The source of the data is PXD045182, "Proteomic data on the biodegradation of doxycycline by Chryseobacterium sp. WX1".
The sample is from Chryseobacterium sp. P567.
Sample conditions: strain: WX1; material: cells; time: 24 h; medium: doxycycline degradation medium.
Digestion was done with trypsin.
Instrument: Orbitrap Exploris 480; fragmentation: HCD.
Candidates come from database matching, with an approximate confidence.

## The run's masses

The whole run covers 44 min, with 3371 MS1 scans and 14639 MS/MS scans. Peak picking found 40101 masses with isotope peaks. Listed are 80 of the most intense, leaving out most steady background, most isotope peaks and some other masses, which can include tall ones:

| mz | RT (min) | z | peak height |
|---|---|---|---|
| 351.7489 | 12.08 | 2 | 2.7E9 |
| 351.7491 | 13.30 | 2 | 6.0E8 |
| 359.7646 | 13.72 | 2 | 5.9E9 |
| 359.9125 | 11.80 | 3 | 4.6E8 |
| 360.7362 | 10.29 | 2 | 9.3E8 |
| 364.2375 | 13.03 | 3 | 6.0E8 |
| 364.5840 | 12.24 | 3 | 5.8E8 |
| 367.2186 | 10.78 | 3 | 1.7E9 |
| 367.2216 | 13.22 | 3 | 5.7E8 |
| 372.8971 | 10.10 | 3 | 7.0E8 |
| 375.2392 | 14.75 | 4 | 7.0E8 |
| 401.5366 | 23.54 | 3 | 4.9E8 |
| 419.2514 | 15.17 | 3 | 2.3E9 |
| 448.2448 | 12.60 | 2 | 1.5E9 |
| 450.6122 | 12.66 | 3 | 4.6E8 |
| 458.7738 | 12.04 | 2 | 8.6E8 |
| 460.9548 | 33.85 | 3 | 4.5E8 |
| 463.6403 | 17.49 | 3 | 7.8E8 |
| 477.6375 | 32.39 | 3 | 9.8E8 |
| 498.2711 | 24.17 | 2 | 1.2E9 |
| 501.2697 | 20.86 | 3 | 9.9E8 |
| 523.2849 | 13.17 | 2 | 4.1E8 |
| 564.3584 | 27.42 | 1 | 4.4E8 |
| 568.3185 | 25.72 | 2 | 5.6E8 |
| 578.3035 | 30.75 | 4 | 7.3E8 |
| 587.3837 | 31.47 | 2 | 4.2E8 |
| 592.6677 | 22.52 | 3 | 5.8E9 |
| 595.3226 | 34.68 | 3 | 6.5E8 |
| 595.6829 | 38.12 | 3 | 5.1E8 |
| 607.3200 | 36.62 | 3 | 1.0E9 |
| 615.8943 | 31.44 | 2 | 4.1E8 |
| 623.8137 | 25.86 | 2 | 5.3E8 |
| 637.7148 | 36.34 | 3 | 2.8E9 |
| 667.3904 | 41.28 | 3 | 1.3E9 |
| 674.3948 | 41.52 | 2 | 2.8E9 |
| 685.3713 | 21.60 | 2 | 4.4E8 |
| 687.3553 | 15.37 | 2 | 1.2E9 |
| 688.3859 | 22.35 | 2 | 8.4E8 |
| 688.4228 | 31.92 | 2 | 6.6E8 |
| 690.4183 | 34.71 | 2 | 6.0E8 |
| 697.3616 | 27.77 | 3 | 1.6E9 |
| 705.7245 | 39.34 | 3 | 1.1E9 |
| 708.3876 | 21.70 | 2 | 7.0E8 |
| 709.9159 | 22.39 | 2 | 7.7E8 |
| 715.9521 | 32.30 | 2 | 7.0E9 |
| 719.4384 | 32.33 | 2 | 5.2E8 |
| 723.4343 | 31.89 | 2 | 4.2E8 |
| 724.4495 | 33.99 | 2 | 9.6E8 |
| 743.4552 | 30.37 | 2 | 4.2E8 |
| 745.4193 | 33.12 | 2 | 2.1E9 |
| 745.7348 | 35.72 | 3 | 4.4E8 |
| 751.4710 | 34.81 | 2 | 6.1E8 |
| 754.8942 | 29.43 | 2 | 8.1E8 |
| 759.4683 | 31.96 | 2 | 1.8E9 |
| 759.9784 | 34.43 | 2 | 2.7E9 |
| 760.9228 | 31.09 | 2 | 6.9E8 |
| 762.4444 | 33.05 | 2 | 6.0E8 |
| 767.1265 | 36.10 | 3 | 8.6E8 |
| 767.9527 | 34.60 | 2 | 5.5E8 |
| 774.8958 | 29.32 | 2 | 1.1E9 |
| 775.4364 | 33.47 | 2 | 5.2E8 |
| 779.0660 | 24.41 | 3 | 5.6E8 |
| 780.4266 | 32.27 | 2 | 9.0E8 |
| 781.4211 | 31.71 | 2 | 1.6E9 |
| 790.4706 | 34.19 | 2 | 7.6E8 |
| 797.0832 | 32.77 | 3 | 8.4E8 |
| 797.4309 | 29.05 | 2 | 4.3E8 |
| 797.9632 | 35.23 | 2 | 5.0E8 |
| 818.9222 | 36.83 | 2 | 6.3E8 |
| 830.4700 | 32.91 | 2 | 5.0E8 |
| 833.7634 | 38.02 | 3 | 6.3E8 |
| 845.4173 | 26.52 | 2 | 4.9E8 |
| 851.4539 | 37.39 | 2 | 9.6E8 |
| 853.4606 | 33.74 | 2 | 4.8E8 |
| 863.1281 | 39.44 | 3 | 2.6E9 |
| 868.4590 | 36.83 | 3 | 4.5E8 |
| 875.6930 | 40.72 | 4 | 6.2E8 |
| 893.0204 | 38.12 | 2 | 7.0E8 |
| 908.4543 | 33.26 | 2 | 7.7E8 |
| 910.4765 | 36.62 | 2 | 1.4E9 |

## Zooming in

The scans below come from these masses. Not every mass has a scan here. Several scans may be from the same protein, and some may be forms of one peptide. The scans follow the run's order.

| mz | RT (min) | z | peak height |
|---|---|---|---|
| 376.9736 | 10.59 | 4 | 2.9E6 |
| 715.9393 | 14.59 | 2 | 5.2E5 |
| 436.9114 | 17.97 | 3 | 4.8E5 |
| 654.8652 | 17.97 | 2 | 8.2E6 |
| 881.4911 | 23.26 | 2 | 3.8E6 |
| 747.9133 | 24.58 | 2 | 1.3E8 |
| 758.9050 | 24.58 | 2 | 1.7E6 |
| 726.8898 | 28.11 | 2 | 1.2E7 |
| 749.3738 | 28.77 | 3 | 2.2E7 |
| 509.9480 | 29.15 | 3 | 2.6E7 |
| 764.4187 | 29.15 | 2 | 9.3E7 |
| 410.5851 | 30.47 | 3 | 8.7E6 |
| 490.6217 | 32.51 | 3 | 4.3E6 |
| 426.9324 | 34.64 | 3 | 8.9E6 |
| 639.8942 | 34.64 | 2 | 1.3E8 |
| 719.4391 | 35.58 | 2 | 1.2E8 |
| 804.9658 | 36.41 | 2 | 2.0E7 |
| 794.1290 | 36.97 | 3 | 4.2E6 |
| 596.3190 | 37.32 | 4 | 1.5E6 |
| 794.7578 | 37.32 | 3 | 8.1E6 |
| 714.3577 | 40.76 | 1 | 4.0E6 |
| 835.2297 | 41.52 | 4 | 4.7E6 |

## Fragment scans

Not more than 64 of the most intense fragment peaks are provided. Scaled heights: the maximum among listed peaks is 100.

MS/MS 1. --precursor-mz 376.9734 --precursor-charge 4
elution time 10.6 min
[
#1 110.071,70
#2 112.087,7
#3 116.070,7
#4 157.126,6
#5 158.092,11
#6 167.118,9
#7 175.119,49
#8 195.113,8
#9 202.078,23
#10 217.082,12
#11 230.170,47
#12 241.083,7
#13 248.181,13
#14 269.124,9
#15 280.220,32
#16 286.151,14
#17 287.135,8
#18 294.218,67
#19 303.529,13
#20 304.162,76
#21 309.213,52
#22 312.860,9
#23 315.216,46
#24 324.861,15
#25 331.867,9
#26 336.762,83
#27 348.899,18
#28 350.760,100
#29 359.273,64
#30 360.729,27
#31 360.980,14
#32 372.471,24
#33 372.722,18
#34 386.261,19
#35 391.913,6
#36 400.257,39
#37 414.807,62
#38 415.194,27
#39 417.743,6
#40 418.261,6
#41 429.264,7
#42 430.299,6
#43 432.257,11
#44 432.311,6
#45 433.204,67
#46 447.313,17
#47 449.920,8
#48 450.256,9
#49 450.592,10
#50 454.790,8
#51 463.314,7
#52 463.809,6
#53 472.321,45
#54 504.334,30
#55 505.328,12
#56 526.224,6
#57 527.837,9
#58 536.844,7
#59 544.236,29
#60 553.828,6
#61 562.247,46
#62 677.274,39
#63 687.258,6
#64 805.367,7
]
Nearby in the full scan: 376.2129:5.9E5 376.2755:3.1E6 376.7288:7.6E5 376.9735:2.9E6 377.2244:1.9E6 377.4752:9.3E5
Sequence: (tmt)-KLK(tmt)DEEER
Assignment confidence: 80%
Other possibilities: K(tmt)LK(tmt)DEEER, probability 15%
Positional isomers that this scan does not fully resolve.
Protein: ATP-dependent Clp protease ATP-binding subunit (EU348_18980, A0A411DS13, Chryseobacterium indologenes)
Explained peaks under the best match:
- y1, 175.12
- y2, 304.16
- y3, 433.20
- y4, 562.25
- y5, 677.27
- b3^2+, 414.81
- b4^2+, 472.32
- b4^3+, 315.22
- b5^2+, 536.84
- y1-17, 158.09
- y2-18, 286.15
- y2-17, 287.14
- y3-18, 415.19
- y4-18, 544.24
- b4-18^2+, 463.31
- b4-17^2+, 463.81
- b5-18^2+, 527.84
- precursor-18^4+, 372.47
- immonium R-17, 112.09
- whole tag, 230.17
- precursor-18^4+ isotope, 372.72

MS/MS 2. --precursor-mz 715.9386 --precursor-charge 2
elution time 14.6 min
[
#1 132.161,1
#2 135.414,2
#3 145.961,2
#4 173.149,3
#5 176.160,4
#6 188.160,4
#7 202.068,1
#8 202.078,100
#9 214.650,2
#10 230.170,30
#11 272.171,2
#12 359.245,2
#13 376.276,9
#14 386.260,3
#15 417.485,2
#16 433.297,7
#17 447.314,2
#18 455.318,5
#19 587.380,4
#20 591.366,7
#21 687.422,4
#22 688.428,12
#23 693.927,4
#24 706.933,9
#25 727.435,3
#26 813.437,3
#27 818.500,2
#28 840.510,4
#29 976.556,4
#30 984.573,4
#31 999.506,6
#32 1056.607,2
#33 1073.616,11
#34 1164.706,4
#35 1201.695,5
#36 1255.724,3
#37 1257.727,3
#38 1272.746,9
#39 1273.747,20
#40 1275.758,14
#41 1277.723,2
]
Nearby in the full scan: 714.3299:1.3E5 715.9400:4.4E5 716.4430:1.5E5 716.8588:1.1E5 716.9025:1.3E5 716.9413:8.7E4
Sequence: K(tmt)PTGNLGSAK(tmt)
Assignment confidence: 85%
Other possibilities: (tmt)-KPTGNLGSAK(tmt), probability 5%
Positional isomers that this scan does not fully resolve.
Protein: ATP-dependent Clp protease ATP-binding subunit (EU348_18980, A0A411DS13, Chryseobacterium indologenes)
Explained peaks under the best match:
- y1, 376.28
- y2, 447.31
- y4, 591.37
- y6, 818.50
- y8, 976.56
- y9, 1073.62
- b2, 455.32
- b5, 727.44
- b6, 840.51
- b8, 984.57
- y1-17, 359.25
- y5-17, 687.42
- y9-17, 1056.61
- precursor-18^2+, 706.93
- whole tag, 230.17

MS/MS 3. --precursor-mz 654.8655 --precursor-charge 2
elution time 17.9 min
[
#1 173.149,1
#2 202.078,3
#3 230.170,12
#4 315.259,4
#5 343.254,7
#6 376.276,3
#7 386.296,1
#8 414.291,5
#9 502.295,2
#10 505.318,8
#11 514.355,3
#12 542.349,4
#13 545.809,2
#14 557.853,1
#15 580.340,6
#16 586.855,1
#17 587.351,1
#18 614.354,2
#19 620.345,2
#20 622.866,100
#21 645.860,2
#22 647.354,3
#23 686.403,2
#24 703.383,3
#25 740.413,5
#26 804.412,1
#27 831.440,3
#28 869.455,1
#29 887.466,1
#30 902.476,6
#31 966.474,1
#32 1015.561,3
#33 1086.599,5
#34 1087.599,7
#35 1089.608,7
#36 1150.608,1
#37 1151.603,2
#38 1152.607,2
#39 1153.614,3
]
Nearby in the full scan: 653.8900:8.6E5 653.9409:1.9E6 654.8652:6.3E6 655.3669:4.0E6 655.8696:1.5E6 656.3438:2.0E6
Sequence: (tmt)-LAQM(ox)DEK(tmt)
Assignment confidence: 99%
Protein: ATP-dependent Clp protease ATP-binding subunit (EU348_18980, A0A411DS13, Chryseobacterium indologenes)
Explained peaks:
- y1, 376.28
- y2, 505.32
- y3, 620.35
- y6, 966.47
- b1, 343.25
- b2, 414.29
- b3, 542.35
- b5, 804.41
- y4-64, 703.38
- y5-64, 831.44
- y6-64, 902.48
- b5-64, 740.41
- b6-64, 869.46
- a1, 315.26
- a2, 386.30
- a3, 514.36
- precursor-64^2+, 622.87
- precursor-18^2+, 645.86
- whole tag, 230.17

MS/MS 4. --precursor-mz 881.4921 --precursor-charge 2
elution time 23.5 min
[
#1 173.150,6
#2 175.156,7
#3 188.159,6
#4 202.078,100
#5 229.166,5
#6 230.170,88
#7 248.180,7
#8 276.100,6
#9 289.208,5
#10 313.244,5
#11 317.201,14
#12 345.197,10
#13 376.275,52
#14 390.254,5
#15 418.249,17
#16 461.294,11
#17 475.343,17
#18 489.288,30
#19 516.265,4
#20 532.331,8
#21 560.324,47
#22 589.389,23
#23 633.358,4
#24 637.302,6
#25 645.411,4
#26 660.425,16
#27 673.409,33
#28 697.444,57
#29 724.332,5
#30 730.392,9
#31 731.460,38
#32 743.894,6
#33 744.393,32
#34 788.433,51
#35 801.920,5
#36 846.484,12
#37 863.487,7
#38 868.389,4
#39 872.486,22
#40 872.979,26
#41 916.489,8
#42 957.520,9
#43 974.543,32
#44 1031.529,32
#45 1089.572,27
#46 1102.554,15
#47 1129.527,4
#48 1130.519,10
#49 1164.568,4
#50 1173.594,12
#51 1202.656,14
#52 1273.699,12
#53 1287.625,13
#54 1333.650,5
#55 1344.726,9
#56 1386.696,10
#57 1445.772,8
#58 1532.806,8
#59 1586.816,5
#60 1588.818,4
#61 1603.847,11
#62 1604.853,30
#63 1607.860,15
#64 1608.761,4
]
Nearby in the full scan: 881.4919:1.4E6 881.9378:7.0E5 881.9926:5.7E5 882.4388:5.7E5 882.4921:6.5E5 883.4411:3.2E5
Sequence: (tmt)-STAAIDQDAANVK(tmt)
Assignment confidence: 99%
Protein: S9 family peptidase (EU348_13910, A0A411DPE0, Chryseobacterium indologenes)
Explained peaks:
- y1, 376.28
- y2, 475.34
- y3, 589.39
- y4, 660.43
- y5, 731.46
- y6, 846.48
- y7, 974.54
- y8, 1089.57
- y9, 1202.66
- y10, 1273.70
- y11, 1344.73
- y12, 1445.77
- b1, 317.20
- b2, 418.25
- b3, 489.29
- b4, 560.32
- b5, 673.41
- b6, 788.43
- b7, 916.49
- b8, 1031.53
- b9, 1102.55
- b10, 1173.59
- b11, 1287.63
- b12, 1386.70
- y7-17, 957.52
- a1, 289.21
- a2, 390.25
- a3, 461.29
- a4, 532.33
- a5, 645.41
- precursor-18^2+, 872.49
- precursor-17^2+, 872.98
- whole tag, 230.17

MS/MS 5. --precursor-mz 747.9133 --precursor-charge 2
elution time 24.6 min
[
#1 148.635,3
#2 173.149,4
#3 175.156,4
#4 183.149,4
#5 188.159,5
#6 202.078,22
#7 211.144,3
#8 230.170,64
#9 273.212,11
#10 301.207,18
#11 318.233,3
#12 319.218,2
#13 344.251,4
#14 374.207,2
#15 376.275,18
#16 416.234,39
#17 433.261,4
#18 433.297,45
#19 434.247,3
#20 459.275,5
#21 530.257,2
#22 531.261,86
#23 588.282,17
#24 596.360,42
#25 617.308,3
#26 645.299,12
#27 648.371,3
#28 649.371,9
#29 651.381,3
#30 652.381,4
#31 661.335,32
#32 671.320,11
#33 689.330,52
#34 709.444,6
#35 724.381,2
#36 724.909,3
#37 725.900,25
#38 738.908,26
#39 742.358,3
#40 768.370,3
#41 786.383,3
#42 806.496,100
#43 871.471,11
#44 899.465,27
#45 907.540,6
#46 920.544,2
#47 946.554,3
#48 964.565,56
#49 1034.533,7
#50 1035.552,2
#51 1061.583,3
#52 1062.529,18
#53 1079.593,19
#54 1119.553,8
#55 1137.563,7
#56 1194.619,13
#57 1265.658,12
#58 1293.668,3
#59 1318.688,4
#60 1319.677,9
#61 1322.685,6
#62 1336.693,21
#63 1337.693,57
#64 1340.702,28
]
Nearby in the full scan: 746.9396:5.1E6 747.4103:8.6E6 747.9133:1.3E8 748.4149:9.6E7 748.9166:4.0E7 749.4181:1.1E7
Sequence: (tmt)-ADDGTPLYGK(tmt)
Assignment confidence: 99%
Protein: S9 family peptidase (EU348_13910, A0A411DPE0, Chryseobacterium indologenes)
Explained peaks:
- y1, 376.28
- y2, 433.30
- y3, 596.36
- y4, 709.44
- y5, 806.50
- y6, 907.54
- y7, 964.57
- y8, 1079.59
- y9, 1194.62
- b1, 301.21
- b2, 416.23
- b3, 531.26
- b4, 588.28
- b5, 689.33
- b6, 786.38
- b7, 899.47
- b8, 1062.53
- b9, 1119.55
- y7-18, 946.55
- y8-18, 1061.58
- b5-18, 671.32
- b6-18, 768.37
- a1, 273.21
- a5, 661.34
- a7, 871.47
- a8, 1034.53
- precursor-18^2+, 738.91
- PL-28 internal, 183.15
- PL internal, 211.14
- PLY internal, 374.21
- whole tag, 230.17

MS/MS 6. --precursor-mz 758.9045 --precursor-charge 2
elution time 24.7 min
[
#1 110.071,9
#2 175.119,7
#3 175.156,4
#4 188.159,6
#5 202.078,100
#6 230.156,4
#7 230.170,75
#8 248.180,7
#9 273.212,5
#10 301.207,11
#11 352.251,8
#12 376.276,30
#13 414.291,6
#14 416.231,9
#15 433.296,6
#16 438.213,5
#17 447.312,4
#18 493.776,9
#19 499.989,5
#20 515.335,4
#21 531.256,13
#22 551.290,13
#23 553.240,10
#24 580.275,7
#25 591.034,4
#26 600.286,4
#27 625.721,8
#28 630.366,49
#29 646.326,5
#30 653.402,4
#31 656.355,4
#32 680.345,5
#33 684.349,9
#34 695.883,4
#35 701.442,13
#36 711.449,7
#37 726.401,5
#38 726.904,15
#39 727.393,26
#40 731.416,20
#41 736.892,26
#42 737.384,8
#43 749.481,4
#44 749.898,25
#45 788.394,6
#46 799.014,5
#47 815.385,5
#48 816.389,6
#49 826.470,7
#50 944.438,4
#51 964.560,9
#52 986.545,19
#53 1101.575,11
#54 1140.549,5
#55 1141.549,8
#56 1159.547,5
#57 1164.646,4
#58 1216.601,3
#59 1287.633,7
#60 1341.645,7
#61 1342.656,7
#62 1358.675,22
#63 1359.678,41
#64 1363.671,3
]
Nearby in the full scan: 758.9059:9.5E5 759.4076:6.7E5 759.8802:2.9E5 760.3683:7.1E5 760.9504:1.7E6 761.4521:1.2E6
Sequence: none found

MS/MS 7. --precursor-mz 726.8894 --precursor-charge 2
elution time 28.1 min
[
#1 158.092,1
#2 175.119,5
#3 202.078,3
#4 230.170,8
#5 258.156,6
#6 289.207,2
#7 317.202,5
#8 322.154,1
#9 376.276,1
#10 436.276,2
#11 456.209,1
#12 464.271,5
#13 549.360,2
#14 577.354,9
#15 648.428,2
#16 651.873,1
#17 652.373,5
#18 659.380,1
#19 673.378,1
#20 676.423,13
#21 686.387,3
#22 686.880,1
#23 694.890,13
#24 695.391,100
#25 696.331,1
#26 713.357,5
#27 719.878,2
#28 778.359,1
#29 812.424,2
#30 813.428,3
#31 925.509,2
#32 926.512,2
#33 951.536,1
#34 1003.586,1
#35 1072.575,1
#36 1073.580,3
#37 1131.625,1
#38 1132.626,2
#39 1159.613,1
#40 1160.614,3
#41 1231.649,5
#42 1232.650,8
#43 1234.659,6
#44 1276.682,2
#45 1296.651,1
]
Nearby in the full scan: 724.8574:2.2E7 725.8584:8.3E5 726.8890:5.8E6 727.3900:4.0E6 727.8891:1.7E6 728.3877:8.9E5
Sequence: (tmt)-SFIVPTQEM(ox)R
Assignment confidence: 99%
Protein: Amidophosphoribosyltransferase (purF, A0A0N0ZXU1, Chryseobacterium indologenes)
Explained peaks:
- y1, 175.12
- y2, 322.15
- b1, 317.20
- b2, 464.27
- b3, 577.35
- b4, 676.42
- b8, 1131.63
- y1-17, 158.09
- y2-64, 258.16
- y6-64, 713.36
- y7-64, 812.42
- y8-64, 925.51
- y9-64, 1072.58
- a1, 289.21
- a2, 436.28
- a3, 549.36
- a4, 648.43
- precursor-64^2+, 694.89
- whole tag, 230.17

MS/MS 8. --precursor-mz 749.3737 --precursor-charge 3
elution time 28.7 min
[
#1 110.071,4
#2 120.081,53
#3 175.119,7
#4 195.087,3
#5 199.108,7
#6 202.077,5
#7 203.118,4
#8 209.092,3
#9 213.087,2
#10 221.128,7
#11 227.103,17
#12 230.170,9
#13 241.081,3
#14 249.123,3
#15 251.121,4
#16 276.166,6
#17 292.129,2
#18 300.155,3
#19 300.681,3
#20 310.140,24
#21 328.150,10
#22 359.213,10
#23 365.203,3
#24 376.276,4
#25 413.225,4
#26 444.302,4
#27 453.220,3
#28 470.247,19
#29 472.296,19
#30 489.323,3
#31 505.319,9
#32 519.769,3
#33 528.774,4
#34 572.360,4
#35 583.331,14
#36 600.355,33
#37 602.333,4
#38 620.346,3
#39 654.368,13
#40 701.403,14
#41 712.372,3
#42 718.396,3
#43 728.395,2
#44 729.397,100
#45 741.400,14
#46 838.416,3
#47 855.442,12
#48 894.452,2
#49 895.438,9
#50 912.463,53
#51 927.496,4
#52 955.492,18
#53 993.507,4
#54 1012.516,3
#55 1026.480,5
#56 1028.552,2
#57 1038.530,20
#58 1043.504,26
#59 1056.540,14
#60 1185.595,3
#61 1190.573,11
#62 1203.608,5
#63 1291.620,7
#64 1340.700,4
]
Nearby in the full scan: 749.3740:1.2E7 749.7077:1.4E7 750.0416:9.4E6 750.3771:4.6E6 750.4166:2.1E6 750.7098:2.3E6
Sequence: (tmt)-EIQEPETFMGNSAIGHTR
Assignment confidence: 99%
Protein: Amidophosphoribosyltransferase (purF, A0A0N0ZXU1, Chryseobacterium indologenes)
Explained peaks:
- y1, 175.12
- y2, 276.17
- y3, 413.23
- y4, 470.25
- y5, 583.33
- y6, 654.37
- y7, 741.40
- y8, 855.44
- y9, 912.46
- y10, 1043.50
- y11, 1190.57
- y12, 1291.62
- b1, 359.21
- b2, 472.30
- b3, 600.36
- b4, 729.40
- b6, 955.49
- b7, 1056.54
- b8, 1203.61
- y4-17, 453.22
- y8-17, 838.42
- y9-18, 894.45
- y9-17, 895.44
- y10-17, 1026.48
- b4-17, 712.37
- b7-18, 1038.53
- b8-18, 1185.60
- a2, 444.30
- a3, 572.36
- a4, 701.40
- a6, 927.50
- a7, 1028.55
- GH internal, 195.09
- EP-28 internal, 199.11
- EP-18 internal, 209.09
- TF-28 internal, 221.13
- EP internal, 227.10
- TF internal, 249.12
- PET-18 internal, 310.14
- PET internal, 328.15
- immonium H, 110.07
- immonium F, 120.08
- whole tag, 230.17

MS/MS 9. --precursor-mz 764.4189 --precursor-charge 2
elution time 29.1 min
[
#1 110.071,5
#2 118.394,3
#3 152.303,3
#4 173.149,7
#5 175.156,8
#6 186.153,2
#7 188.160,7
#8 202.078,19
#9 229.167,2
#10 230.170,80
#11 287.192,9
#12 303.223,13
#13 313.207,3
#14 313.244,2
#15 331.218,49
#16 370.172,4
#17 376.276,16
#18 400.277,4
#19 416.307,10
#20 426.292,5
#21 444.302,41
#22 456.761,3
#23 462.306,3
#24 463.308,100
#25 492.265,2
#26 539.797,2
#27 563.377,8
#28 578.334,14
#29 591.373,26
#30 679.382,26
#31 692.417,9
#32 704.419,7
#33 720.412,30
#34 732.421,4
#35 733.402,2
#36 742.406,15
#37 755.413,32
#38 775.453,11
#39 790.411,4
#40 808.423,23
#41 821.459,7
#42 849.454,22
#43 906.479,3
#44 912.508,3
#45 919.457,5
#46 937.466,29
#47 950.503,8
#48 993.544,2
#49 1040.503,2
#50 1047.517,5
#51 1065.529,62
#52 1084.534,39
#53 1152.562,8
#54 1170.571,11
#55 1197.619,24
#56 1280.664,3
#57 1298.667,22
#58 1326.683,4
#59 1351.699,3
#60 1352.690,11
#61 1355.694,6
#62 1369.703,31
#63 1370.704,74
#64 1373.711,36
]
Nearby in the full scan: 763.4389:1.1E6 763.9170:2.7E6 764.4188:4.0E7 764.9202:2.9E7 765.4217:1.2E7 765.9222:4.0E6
Sequence: (tmt)-TLFEETDSK(tmt)
Assignment confidence: 99%
Protein: S9 family peptidase (EU348_13910, A0A411DPE0, Chryseobacterium indologenes)
Explained peaks:
- y1, 376.28
- y2, 463.31
- y3, 578.33
- y4, 679.38
- y5, 808.42
- y6, 937.47
- y7, 1084.53
- y8, 1197.62
- b1, 331.22
- b2, 444.30
- b3, 591.37
- b4, 720.41
- b5, 849.45
- b6, 950.50
- b7, 1065.53
- b8, 1152.56
- y5-18, 790.41
- y6-18, 919.46
- b2-18, 426.29
- b7-18, 1047.52
- a1, 303.22
- a2, 416.31
- a3, 563.38
- a4, 692.42
- a5, 821.46
- precursor-18^2+, 755.41
- whole tag, 230.17

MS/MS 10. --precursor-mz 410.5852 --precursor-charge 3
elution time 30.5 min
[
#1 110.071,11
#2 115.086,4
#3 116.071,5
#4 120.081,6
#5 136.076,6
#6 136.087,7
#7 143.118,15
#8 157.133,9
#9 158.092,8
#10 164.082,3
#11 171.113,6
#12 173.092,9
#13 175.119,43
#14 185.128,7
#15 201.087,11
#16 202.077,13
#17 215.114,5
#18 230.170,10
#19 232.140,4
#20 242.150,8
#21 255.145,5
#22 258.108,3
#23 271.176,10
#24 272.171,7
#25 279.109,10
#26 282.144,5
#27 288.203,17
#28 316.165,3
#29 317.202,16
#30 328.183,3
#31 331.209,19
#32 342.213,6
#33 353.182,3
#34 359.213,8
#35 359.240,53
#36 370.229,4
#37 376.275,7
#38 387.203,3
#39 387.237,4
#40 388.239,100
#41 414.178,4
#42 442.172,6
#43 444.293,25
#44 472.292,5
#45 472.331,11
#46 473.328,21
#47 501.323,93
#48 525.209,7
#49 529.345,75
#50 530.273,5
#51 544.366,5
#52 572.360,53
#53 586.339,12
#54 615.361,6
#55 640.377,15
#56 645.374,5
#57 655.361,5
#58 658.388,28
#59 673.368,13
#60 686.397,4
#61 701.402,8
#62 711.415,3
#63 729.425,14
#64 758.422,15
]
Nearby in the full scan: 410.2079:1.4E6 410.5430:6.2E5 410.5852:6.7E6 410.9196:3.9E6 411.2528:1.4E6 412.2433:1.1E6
Sequence: (tmt)-SAIAEGLALR
Assignment confidence: 99%
Protein: ATP-dependent Clp protease ATP-binding subunit (EU348_18980, A0A411DS13, Chryseobacterium indologenes)
Explained peaks:
- y1, 175.12
- y2, 288.20
- y3, 359.24
- y5, 529.35
- y6, 658.39
- y7, 729.43
- b1, 317.20
- b2, 388.24
- b3, 501.32
- b4, 572.36
- b5, 701.40
- b6, 758.42
- y1-17, 158.09
- y2-17, 271.18
- y3-17, 342.21
- y6-18, 640.38
- y7-18, 711.42
- b2-18, 370.23
- a3, 473.33
- a4, 544.37
- GL-28 internal, 143.12
- AI-28 internal, 157.13
- GL internal, 171.11
- AE-28 internal, 173.09
- AI internal, 185.13
- AE internal, 201.09
- GLA internal, 242.15
- AEG internal, 258.11
- whole tag, 230.17

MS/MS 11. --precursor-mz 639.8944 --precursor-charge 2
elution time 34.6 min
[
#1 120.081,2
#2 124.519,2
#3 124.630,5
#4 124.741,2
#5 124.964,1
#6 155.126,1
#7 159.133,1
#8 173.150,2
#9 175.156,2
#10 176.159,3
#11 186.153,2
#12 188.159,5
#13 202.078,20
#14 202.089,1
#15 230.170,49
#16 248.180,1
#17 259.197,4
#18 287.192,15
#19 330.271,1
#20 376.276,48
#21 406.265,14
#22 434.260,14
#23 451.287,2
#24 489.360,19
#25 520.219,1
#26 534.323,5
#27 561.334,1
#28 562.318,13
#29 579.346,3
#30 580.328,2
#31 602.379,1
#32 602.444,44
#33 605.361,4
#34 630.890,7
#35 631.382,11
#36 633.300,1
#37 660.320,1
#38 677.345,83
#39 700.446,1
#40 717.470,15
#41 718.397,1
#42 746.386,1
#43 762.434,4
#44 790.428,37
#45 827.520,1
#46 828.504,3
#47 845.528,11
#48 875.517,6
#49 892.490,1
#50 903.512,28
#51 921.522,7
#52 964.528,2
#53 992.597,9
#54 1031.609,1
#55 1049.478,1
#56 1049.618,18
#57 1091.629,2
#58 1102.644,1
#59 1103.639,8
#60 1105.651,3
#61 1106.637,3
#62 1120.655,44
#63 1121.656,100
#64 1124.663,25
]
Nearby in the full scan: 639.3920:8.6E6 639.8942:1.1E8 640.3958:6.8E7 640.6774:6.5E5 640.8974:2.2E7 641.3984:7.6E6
Sequence: (tmt)-GFQDLIK(tmt)
Assignment confidence: 99%
Protein: Adenosine kinase (EU348_09925, A0A411DMC6, Chryseobacterium indologenes)
Explained peaks:
- y1, 376.28
- y2, 489.36
- y3, 602.44
- y4, 717.47
- y5, 845.53
- y6, 992.60
- b1, 287.19
- b2, 434.26
- b3, 562.32
- b4, 677.35
- b5, 790.43
- b6, 903.51
- y4-17, 700.45
- y5-18, 827.52
- y5-17, 828.50
- b4-17, 660.32
- a1, 259.20
- a2, 406.27
- a3, 534.32
- a5, 762.43
- a6, 875.52
- precursor-18^2+, 630.89
- precursor-17^2+, 631.38
- immonium F, 120.08
- whole tag, 230.17

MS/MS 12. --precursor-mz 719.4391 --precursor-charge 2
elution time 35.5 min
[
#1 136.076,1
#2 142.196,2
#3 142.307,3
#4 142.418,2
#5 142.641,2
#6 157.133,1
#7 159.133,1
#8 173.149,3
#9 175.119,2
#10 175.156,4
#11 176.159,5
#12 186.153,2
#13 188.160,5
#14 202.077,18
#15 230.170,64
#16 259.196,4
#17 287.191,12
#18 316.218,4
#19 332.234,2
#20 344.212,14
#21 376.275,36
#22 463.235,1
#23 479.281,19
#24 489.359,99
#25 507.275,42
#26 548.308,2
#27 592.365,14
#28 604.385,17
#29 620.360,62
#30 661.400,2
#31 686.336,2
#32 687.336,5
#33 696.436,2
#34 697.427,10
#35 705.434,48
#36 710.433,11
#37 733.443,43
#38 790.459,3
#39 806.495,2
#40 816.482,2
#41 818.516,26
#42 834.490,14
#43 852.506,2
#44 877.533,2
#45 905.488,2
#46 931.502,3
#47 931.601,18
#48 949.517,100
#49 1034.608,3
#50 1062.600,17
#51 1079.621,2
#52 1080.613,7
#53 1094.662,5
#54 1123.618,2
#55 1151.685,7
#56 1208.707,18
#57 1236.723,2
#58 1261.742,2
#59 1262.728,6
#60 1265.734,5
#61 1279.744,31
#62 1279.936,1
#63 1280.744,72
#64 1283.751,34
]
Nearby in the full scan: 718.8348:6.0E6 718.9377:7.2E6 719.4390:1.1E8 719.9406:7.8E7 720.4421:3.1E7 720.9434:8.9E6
Sequence: (tmt)-GGYLITDLK(tmt)
Assignment confidence: 99%
Protein: S9 family peptidase (EU348_13910, A0A411DPE0, Chryseobacterium indologenes)
Explained peaks:
- y1, 376.28
- y2, 489.36
- y3, 604.39
- y4, 705.43
- y5, 818.52
- y6, 931.60
- y7, 1094.66
- y8, 1151.69
- b1, 287.19
- b2, 344.21
- b3, 507.28
- b4, 620.36
- b5, 733.44
- b6, 834.49
- b7, 949.52
- b8, 1062.60
- b6-18, 816.48
- b7-18, 931.50
- a1, 259.20
- a2, 316.22
- a3, 479.28
- a4, 592.37
- a6, 806.50
- a8, 1034.61
- precursor-18^2+, 710.43
- immonium Y, 136.08
- whole tag, 230.17

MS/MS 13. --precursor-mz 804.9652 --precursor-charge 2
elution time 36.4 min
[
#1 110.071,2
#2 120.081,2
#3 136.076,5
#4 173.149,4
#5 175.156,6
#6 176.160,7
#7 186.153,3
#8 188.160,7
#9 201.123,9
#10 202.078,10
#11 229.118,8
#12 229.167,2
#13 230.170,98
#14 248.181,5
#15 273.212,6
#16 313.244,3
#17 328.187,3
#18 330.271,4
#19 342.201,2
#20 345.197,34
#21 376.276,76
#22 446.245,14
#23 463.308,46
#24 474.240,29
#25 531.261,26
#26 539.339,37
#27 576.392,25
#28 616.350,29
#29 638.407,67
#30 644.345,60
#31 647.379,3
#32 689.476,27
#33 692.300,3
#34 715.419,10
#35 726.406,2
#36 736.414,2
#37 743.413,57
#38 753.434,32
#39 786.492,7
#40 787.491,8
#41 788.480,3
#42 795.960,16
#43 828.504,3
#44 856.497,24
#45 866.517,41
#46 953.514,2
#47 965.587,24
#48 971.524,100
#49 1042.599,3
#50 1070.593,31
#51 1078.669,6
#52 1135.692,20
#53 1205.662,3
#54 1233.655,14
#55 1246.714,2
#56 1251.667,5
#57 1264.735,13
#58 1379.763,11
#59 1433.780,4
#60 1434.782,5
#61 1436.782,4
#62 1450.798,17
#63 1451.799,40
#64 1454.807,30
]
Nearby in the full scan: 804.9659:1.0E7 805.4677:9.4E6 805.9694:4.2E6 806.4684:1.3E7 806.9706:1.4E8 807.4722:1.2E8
Sequence: (tmt)-DEGLVLDVYK(tmt)
Assignment confidence: 99%
Protein: Amidophosphoribosyltransferase (purF, A0A0N0ZXU1, Chryseobacterium indologenes)
Explained peaks:
- y1, 376.28
- y2, 539.34
- y3, 638.41
- y4, 753.43
- y5, 866.52
- y6, 965.59
- y7, 1078.67
- y8, 1135.69
- y9, 1264.74
- b1, 345.20
- b2, 474.24
- b3, 531.26
- b4, 644.35
- b5, 743.41
- b6, 856.50
- b7, 971.52
- b8, 1070.59
- b9, 1233.66
- y4-17, 736.41
- y9-18, 1246.71
- b7-18, 953.51
- a2, 446.25
- a4, 616.35
- a5, 715.42
- a6, 828.50
- a8, 1042.60
- a9, 1205.66
- precursor-18^2+, 795.96
- LD-28 internal, 201.12
- LD internal, 229.12
- VLD internal, 328.19
- immonium Y, 136.08
- whole tag, 230.17

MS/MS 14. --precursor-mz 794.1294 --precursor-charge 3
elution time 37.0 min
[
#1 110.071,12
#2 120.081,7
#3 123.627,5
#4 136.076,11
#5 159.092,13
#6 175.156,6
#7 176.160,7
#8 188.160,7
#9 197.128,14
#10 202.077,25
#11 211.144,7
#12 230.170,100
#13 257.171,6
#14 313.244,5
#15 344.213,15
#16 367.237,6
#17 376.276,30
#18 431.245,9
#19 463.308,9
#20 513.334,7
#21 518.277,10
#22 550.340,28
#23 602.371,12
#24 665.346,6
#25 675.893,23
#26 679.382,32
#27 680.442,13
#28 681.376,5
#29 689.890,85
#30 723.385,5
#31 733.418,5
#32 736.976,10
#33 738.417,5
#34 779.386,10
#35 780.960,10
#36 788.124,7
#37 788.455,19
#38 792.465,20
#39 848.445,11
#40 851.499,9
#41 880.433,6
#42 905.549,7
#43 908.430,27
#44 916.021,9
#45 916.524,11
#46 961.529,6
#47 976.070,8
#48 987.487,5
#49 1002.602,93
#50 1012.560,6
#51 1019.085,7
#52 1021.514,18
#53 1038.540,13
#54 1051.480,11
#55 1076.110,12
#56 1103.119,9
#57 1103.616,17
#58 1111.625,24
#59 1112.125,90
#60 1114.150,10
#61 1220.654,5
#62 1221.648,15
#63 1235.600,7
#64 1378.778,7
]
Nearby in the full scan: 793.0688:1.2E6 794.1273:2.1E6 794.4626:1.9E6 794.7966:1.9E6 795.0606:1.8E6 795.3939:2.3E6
Sequence: (tmt)-NSSFNELK(tmt)PLIESSK(tmt)
Assignment confidence: 99%
Protein: Adenosine kinase (EU348_09925, A0A411DMC6, Chryseobacterium indologenes)
Explained peaks:
- y1, 376.28
- y2, 463.31
- y3, 550.34
- y4, 679.38
- y5, 792.47
- y6, 905.55
- y7, 1002.60
- y9^2+, 736.98
- y14^2+, 1019.09
- b1, 344.21
- b2, 431.25
- b3, 518.28
- b4, 665.35
- b5, 779.39
- b6, 908.43
- b7, 1021.51
- b8, 1378.78
- b8^2+, 689.89
- b9^2+, 738.42
- b11^2+, 851.50
- b12^2+, 916.02
- b8-17^2+, 681.38
- a6, 880.43
- precursor-18^3+, 788.12
- precursor-17^3+, 788.46
- PL internal, 211.14
- immonium F, 120.08
- whole tag, 230.17
- b12^2+ isotope, 916.52

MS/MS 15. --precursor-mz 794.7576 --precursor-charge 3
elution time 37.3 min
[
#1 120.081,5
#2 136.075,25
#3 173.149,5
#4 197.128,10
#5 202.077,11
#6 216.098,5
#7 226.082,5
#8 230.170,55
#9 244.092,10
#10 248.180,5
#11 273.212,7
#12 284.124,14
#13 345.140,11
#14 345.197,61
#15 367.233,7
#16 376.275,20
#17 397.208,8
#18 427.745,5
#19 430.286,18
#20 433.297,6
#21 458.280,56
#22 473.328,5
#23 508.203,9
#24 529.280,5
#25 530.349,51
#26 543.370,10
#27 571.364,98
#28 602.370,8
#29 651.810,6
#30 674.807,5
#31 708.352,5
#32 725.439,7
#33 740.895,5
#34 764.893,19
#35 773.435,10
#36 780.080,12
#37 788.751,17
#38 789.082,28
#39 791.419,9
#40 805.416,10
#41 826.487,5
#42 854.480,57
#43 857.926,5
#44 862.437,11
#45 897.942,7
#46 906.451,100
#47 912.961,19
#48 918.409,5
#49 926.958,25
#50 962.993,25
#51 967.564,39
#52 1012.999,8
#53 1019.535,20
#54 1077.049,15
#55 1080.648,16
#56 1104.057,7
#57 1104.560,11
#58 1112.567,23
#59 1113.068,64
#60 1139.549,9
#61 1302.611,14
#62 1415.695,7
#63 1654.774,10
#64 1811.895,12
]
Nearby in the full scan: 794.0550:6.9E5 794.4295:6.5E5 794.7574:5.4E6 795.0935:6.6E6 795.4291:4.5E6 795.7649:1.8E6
Sequence: (tmt)-DILPGEIIYTNENEPGK(tmt) and a sodium ion in place of a proton (+21.982 Da), position not fixed by the fragments
Assignment confidence: 90%
Protein: Amidophosphoribosyltransferase (purF, A0A0N0ZXU1, Chryseobacterium indologenes)
Explained peaks:
- y1, 376.28
- y2, 433.30
- y3, 530.35
- y5, 773.44
- y8, 1139.55
- y9, 1302.61
- y9^2+, 651.81
- y10, 1415.70
- y10^2+, 708.35
- y11^2+, 764.89
- y13^2+, 857.93
- y14, 1811.90
- y14^2+, 906.45
- y15^2+, 962.99
- y16^2+, 1019.54
- b1, 345.20
- b2, 458.28
- b3, 571.36
- b5, 725.44
- b6, 854.48
- b7, 967.56
- b8, 1080.65
- y14-17^2+, 897.94
- a2, 430.29
- a3, 543.37
- a6, 826.49
- precursor-18^3+, 788.75
- precursor-17^3+, 789.08
- TN internal, 216.10
- NE-18 internal, 226.08
- NE internal, 244.09
- PGE internal, 284.12
- LPGE internal, 397.21
- immonium Y, 136.08
- whole tag, 230.17

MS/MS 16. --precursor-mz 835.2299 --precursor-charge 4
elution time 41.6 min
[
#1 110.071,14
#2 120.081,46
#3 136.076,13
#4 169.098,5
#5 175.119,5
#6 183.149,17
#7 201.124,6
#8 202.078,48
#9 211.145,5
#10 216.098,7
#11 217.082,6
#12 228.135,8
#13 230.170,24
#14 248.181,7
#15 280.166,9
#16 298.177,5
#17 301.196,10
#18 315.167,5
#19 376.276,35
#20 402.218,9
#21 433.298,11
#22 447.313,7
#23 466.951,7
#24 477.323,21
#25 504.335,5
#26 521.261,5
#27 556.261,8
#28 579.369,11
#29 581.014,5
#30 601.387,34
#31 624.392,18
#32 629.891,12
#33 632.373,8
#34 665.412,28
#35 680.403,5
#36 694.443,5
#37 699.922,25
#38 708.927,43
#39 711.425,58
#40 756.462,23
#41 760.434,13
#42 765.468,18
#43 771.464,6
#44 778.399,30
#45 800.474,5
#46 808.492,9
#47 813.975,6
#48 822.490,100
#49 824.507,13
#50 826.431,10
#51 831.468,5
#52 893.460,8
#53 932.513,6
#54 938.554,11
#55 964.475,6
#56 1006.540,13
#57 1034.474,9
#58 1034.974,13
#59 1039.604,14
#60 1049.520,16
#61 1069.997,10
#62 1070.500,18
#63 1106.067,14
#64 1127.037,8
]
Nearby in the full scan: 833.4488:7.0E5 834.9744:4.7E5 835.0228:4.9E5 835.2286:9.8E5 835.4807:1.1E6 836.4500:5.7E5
Sequence: (tmt)-K(tmt)IETLNTASLNPISEEVTNISFTK(tmt) as its M+1 isotope
Assignment confidence: 99%
Protein: ATP-dependent Clp protease ATP-binding subunit (EU348_18980, A0A411DS13, Chryseobacterium indologenes)
Explained peaks:
- y1, 376.28
- y2, 477.32
- y3, 624.39
- y4, 711.43
- y5, 824.51
- y6, 938.55
- y7, 1039.60
- b6^2+, 579.37
- b7^2+, 629.89
- b8^2+, 665.41
- b9^2+, 708.93
- b10^2+, 765.47
- b11^2+, 822.49
- b9-18^2+, 699.92
- b10-18^2+, 756.46
- b11-17^2+, 813.98
- PI-28 internal, 183.15
- SL internal, 201.12
- PI internal, 211.15
- NT internal, 216.10
- SE internal, 217.08
- LN internal, 228.14
- PIS-18 internal, 280.17
- PIS internal, 298.18
- SLN internal, 315.17
- PISEE internal, 556.26
- immonium F, 120.08
- whole tag, 230.17

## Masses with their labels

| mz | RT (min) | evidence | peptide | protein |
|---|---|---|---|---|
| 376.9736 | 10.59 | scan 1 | (tmt)-KLK(tmt)DEEER (site uncertain) | ATP-dependent Clp protease ATP-binding subunit (A0A411DS13) |
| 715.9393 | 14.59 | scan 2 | K(tmt)PTGNLGSAK(tmt) (site uncertain) | ATP-dependent Clp protease ATP-binding subunit (A0A411DS13) |
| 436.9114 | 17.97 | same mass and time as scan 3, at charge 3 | (tmt)-LAQM(ox)DEK(tmt) | ATP-dependent Clp protease ATP-binding subunit (A0A411DS13) |
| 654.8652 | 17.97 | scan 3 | (tmt)-LAQM(ox)DEK(tmt) | ATP-dependent Clp protease ATP-binding subunit (A0A411DS13) |
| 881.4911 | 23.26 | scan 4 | (tmt)-STAAIDQDAANVK(tmt) | S9 family peptidase (A0A411DPE0) |
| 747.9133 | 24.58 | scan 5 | (tmt)-ADDGTPLYGK(tmt) | S9 family peptidase (A0A411DPE0) |
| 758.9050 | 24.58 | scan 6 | not assigned | - |
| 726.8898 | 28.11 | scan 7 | (tmt)-SFIVPTQEM(ox)R | purF |
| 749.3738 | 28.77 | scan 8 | (tmt)-EIQEPETFMGNSAIGHTR | purF |
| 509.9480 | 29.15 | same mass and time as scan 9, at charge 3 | (tmt)-TLFEETDSK(tmt) | S9 family peptidase (A0A411DPE0) |
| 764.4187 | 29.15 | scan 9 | (tmt)-TLFEETDSK(tmt) | S9 family peptidase (A0A411DPE0) |
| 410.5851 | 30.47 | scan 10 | (tmt)-SAIAEGLALR | ATP-dependent Clp protease ATP-binding subunit (A0A411DS13) |
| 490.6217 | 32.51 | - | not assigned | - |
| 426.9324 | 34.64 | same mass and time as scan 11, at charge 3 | (tmt)-GFQDLIK(tmt) | Adenosine kinase (A0A411DMC6) |
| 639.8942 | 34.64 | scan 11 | (tmt)-GFQDLIK(tmt) | Adenosine kinase (A0A411DMC6) |
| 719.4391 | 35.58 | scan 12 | (tmt)-GGYLITDLK(tmt) | S9 family peptidase (A0A411DPE0) |
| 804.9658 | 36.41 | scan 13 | (tmt)-DEGLVLDVYK(tmt) | purF |
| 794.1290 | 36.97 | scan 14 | (tmt)-NSSFNELK(tmt)PLIESSK(tmt) | Adenosine kinase (A0A411DMC6) |
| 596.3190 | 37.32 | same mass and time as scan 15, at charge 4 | (tmt)-DILPGEIIYTNENEPGK(tmt) with a sodium ion in place of a proton (+21.982 Da); the site is not settled | purF |
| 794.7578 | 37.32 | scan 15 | (tmt)-DILPGEIIYTNENEPGK(tmt), carrying a sodium ion in place of a proton (+21.982 Da) at an undetermined site | purF |
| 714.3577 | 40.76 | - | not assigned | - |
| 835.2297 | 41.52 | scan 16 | (tmt)-K(tmt)IETLNTASLNPISEEVTNISFTK(tmt) as its M+1 isotope | ATP-dependent Clp protease ATP-binding subunit (A0A411DS13) |

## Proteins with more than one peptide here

- Scans 1, 2, 3, 10 and 16: 5 peptides of ATP-dependent Clp protease ATP-binding subunit (EU348_18980, A0A411DS13, Chryseobacterium indologenes). These scans cover residues 61-84, 170-179, 237-246, 463-470 and 521-527 of its 844 residues.
- Scans 4, 5, 9 and 12: 4 peptides of S9 family peptidase (EU348_13910, A0A411DPE0, Chryseobacterium indologenes). These scans cover residues 60-68, 126-138, 303-311 and 467-476 of its 712 residues.
- Scans 7, 8, 13 and 15: 4 peptides of Amidophosphoribosyltransferase (purF, A0A0N0ZXU1, Chryseobacterium indologenes). These scans cover residues 87-114, 252-268 and 360-369 of its 499 residues.
- Scans 11 and 14: 2 peptides of Adenosine kinase (EU348_09925, A0A411DMC6, Chryseobacterium indologenes). These scans cover residues 82-96 and 223-229 of its 502 residues.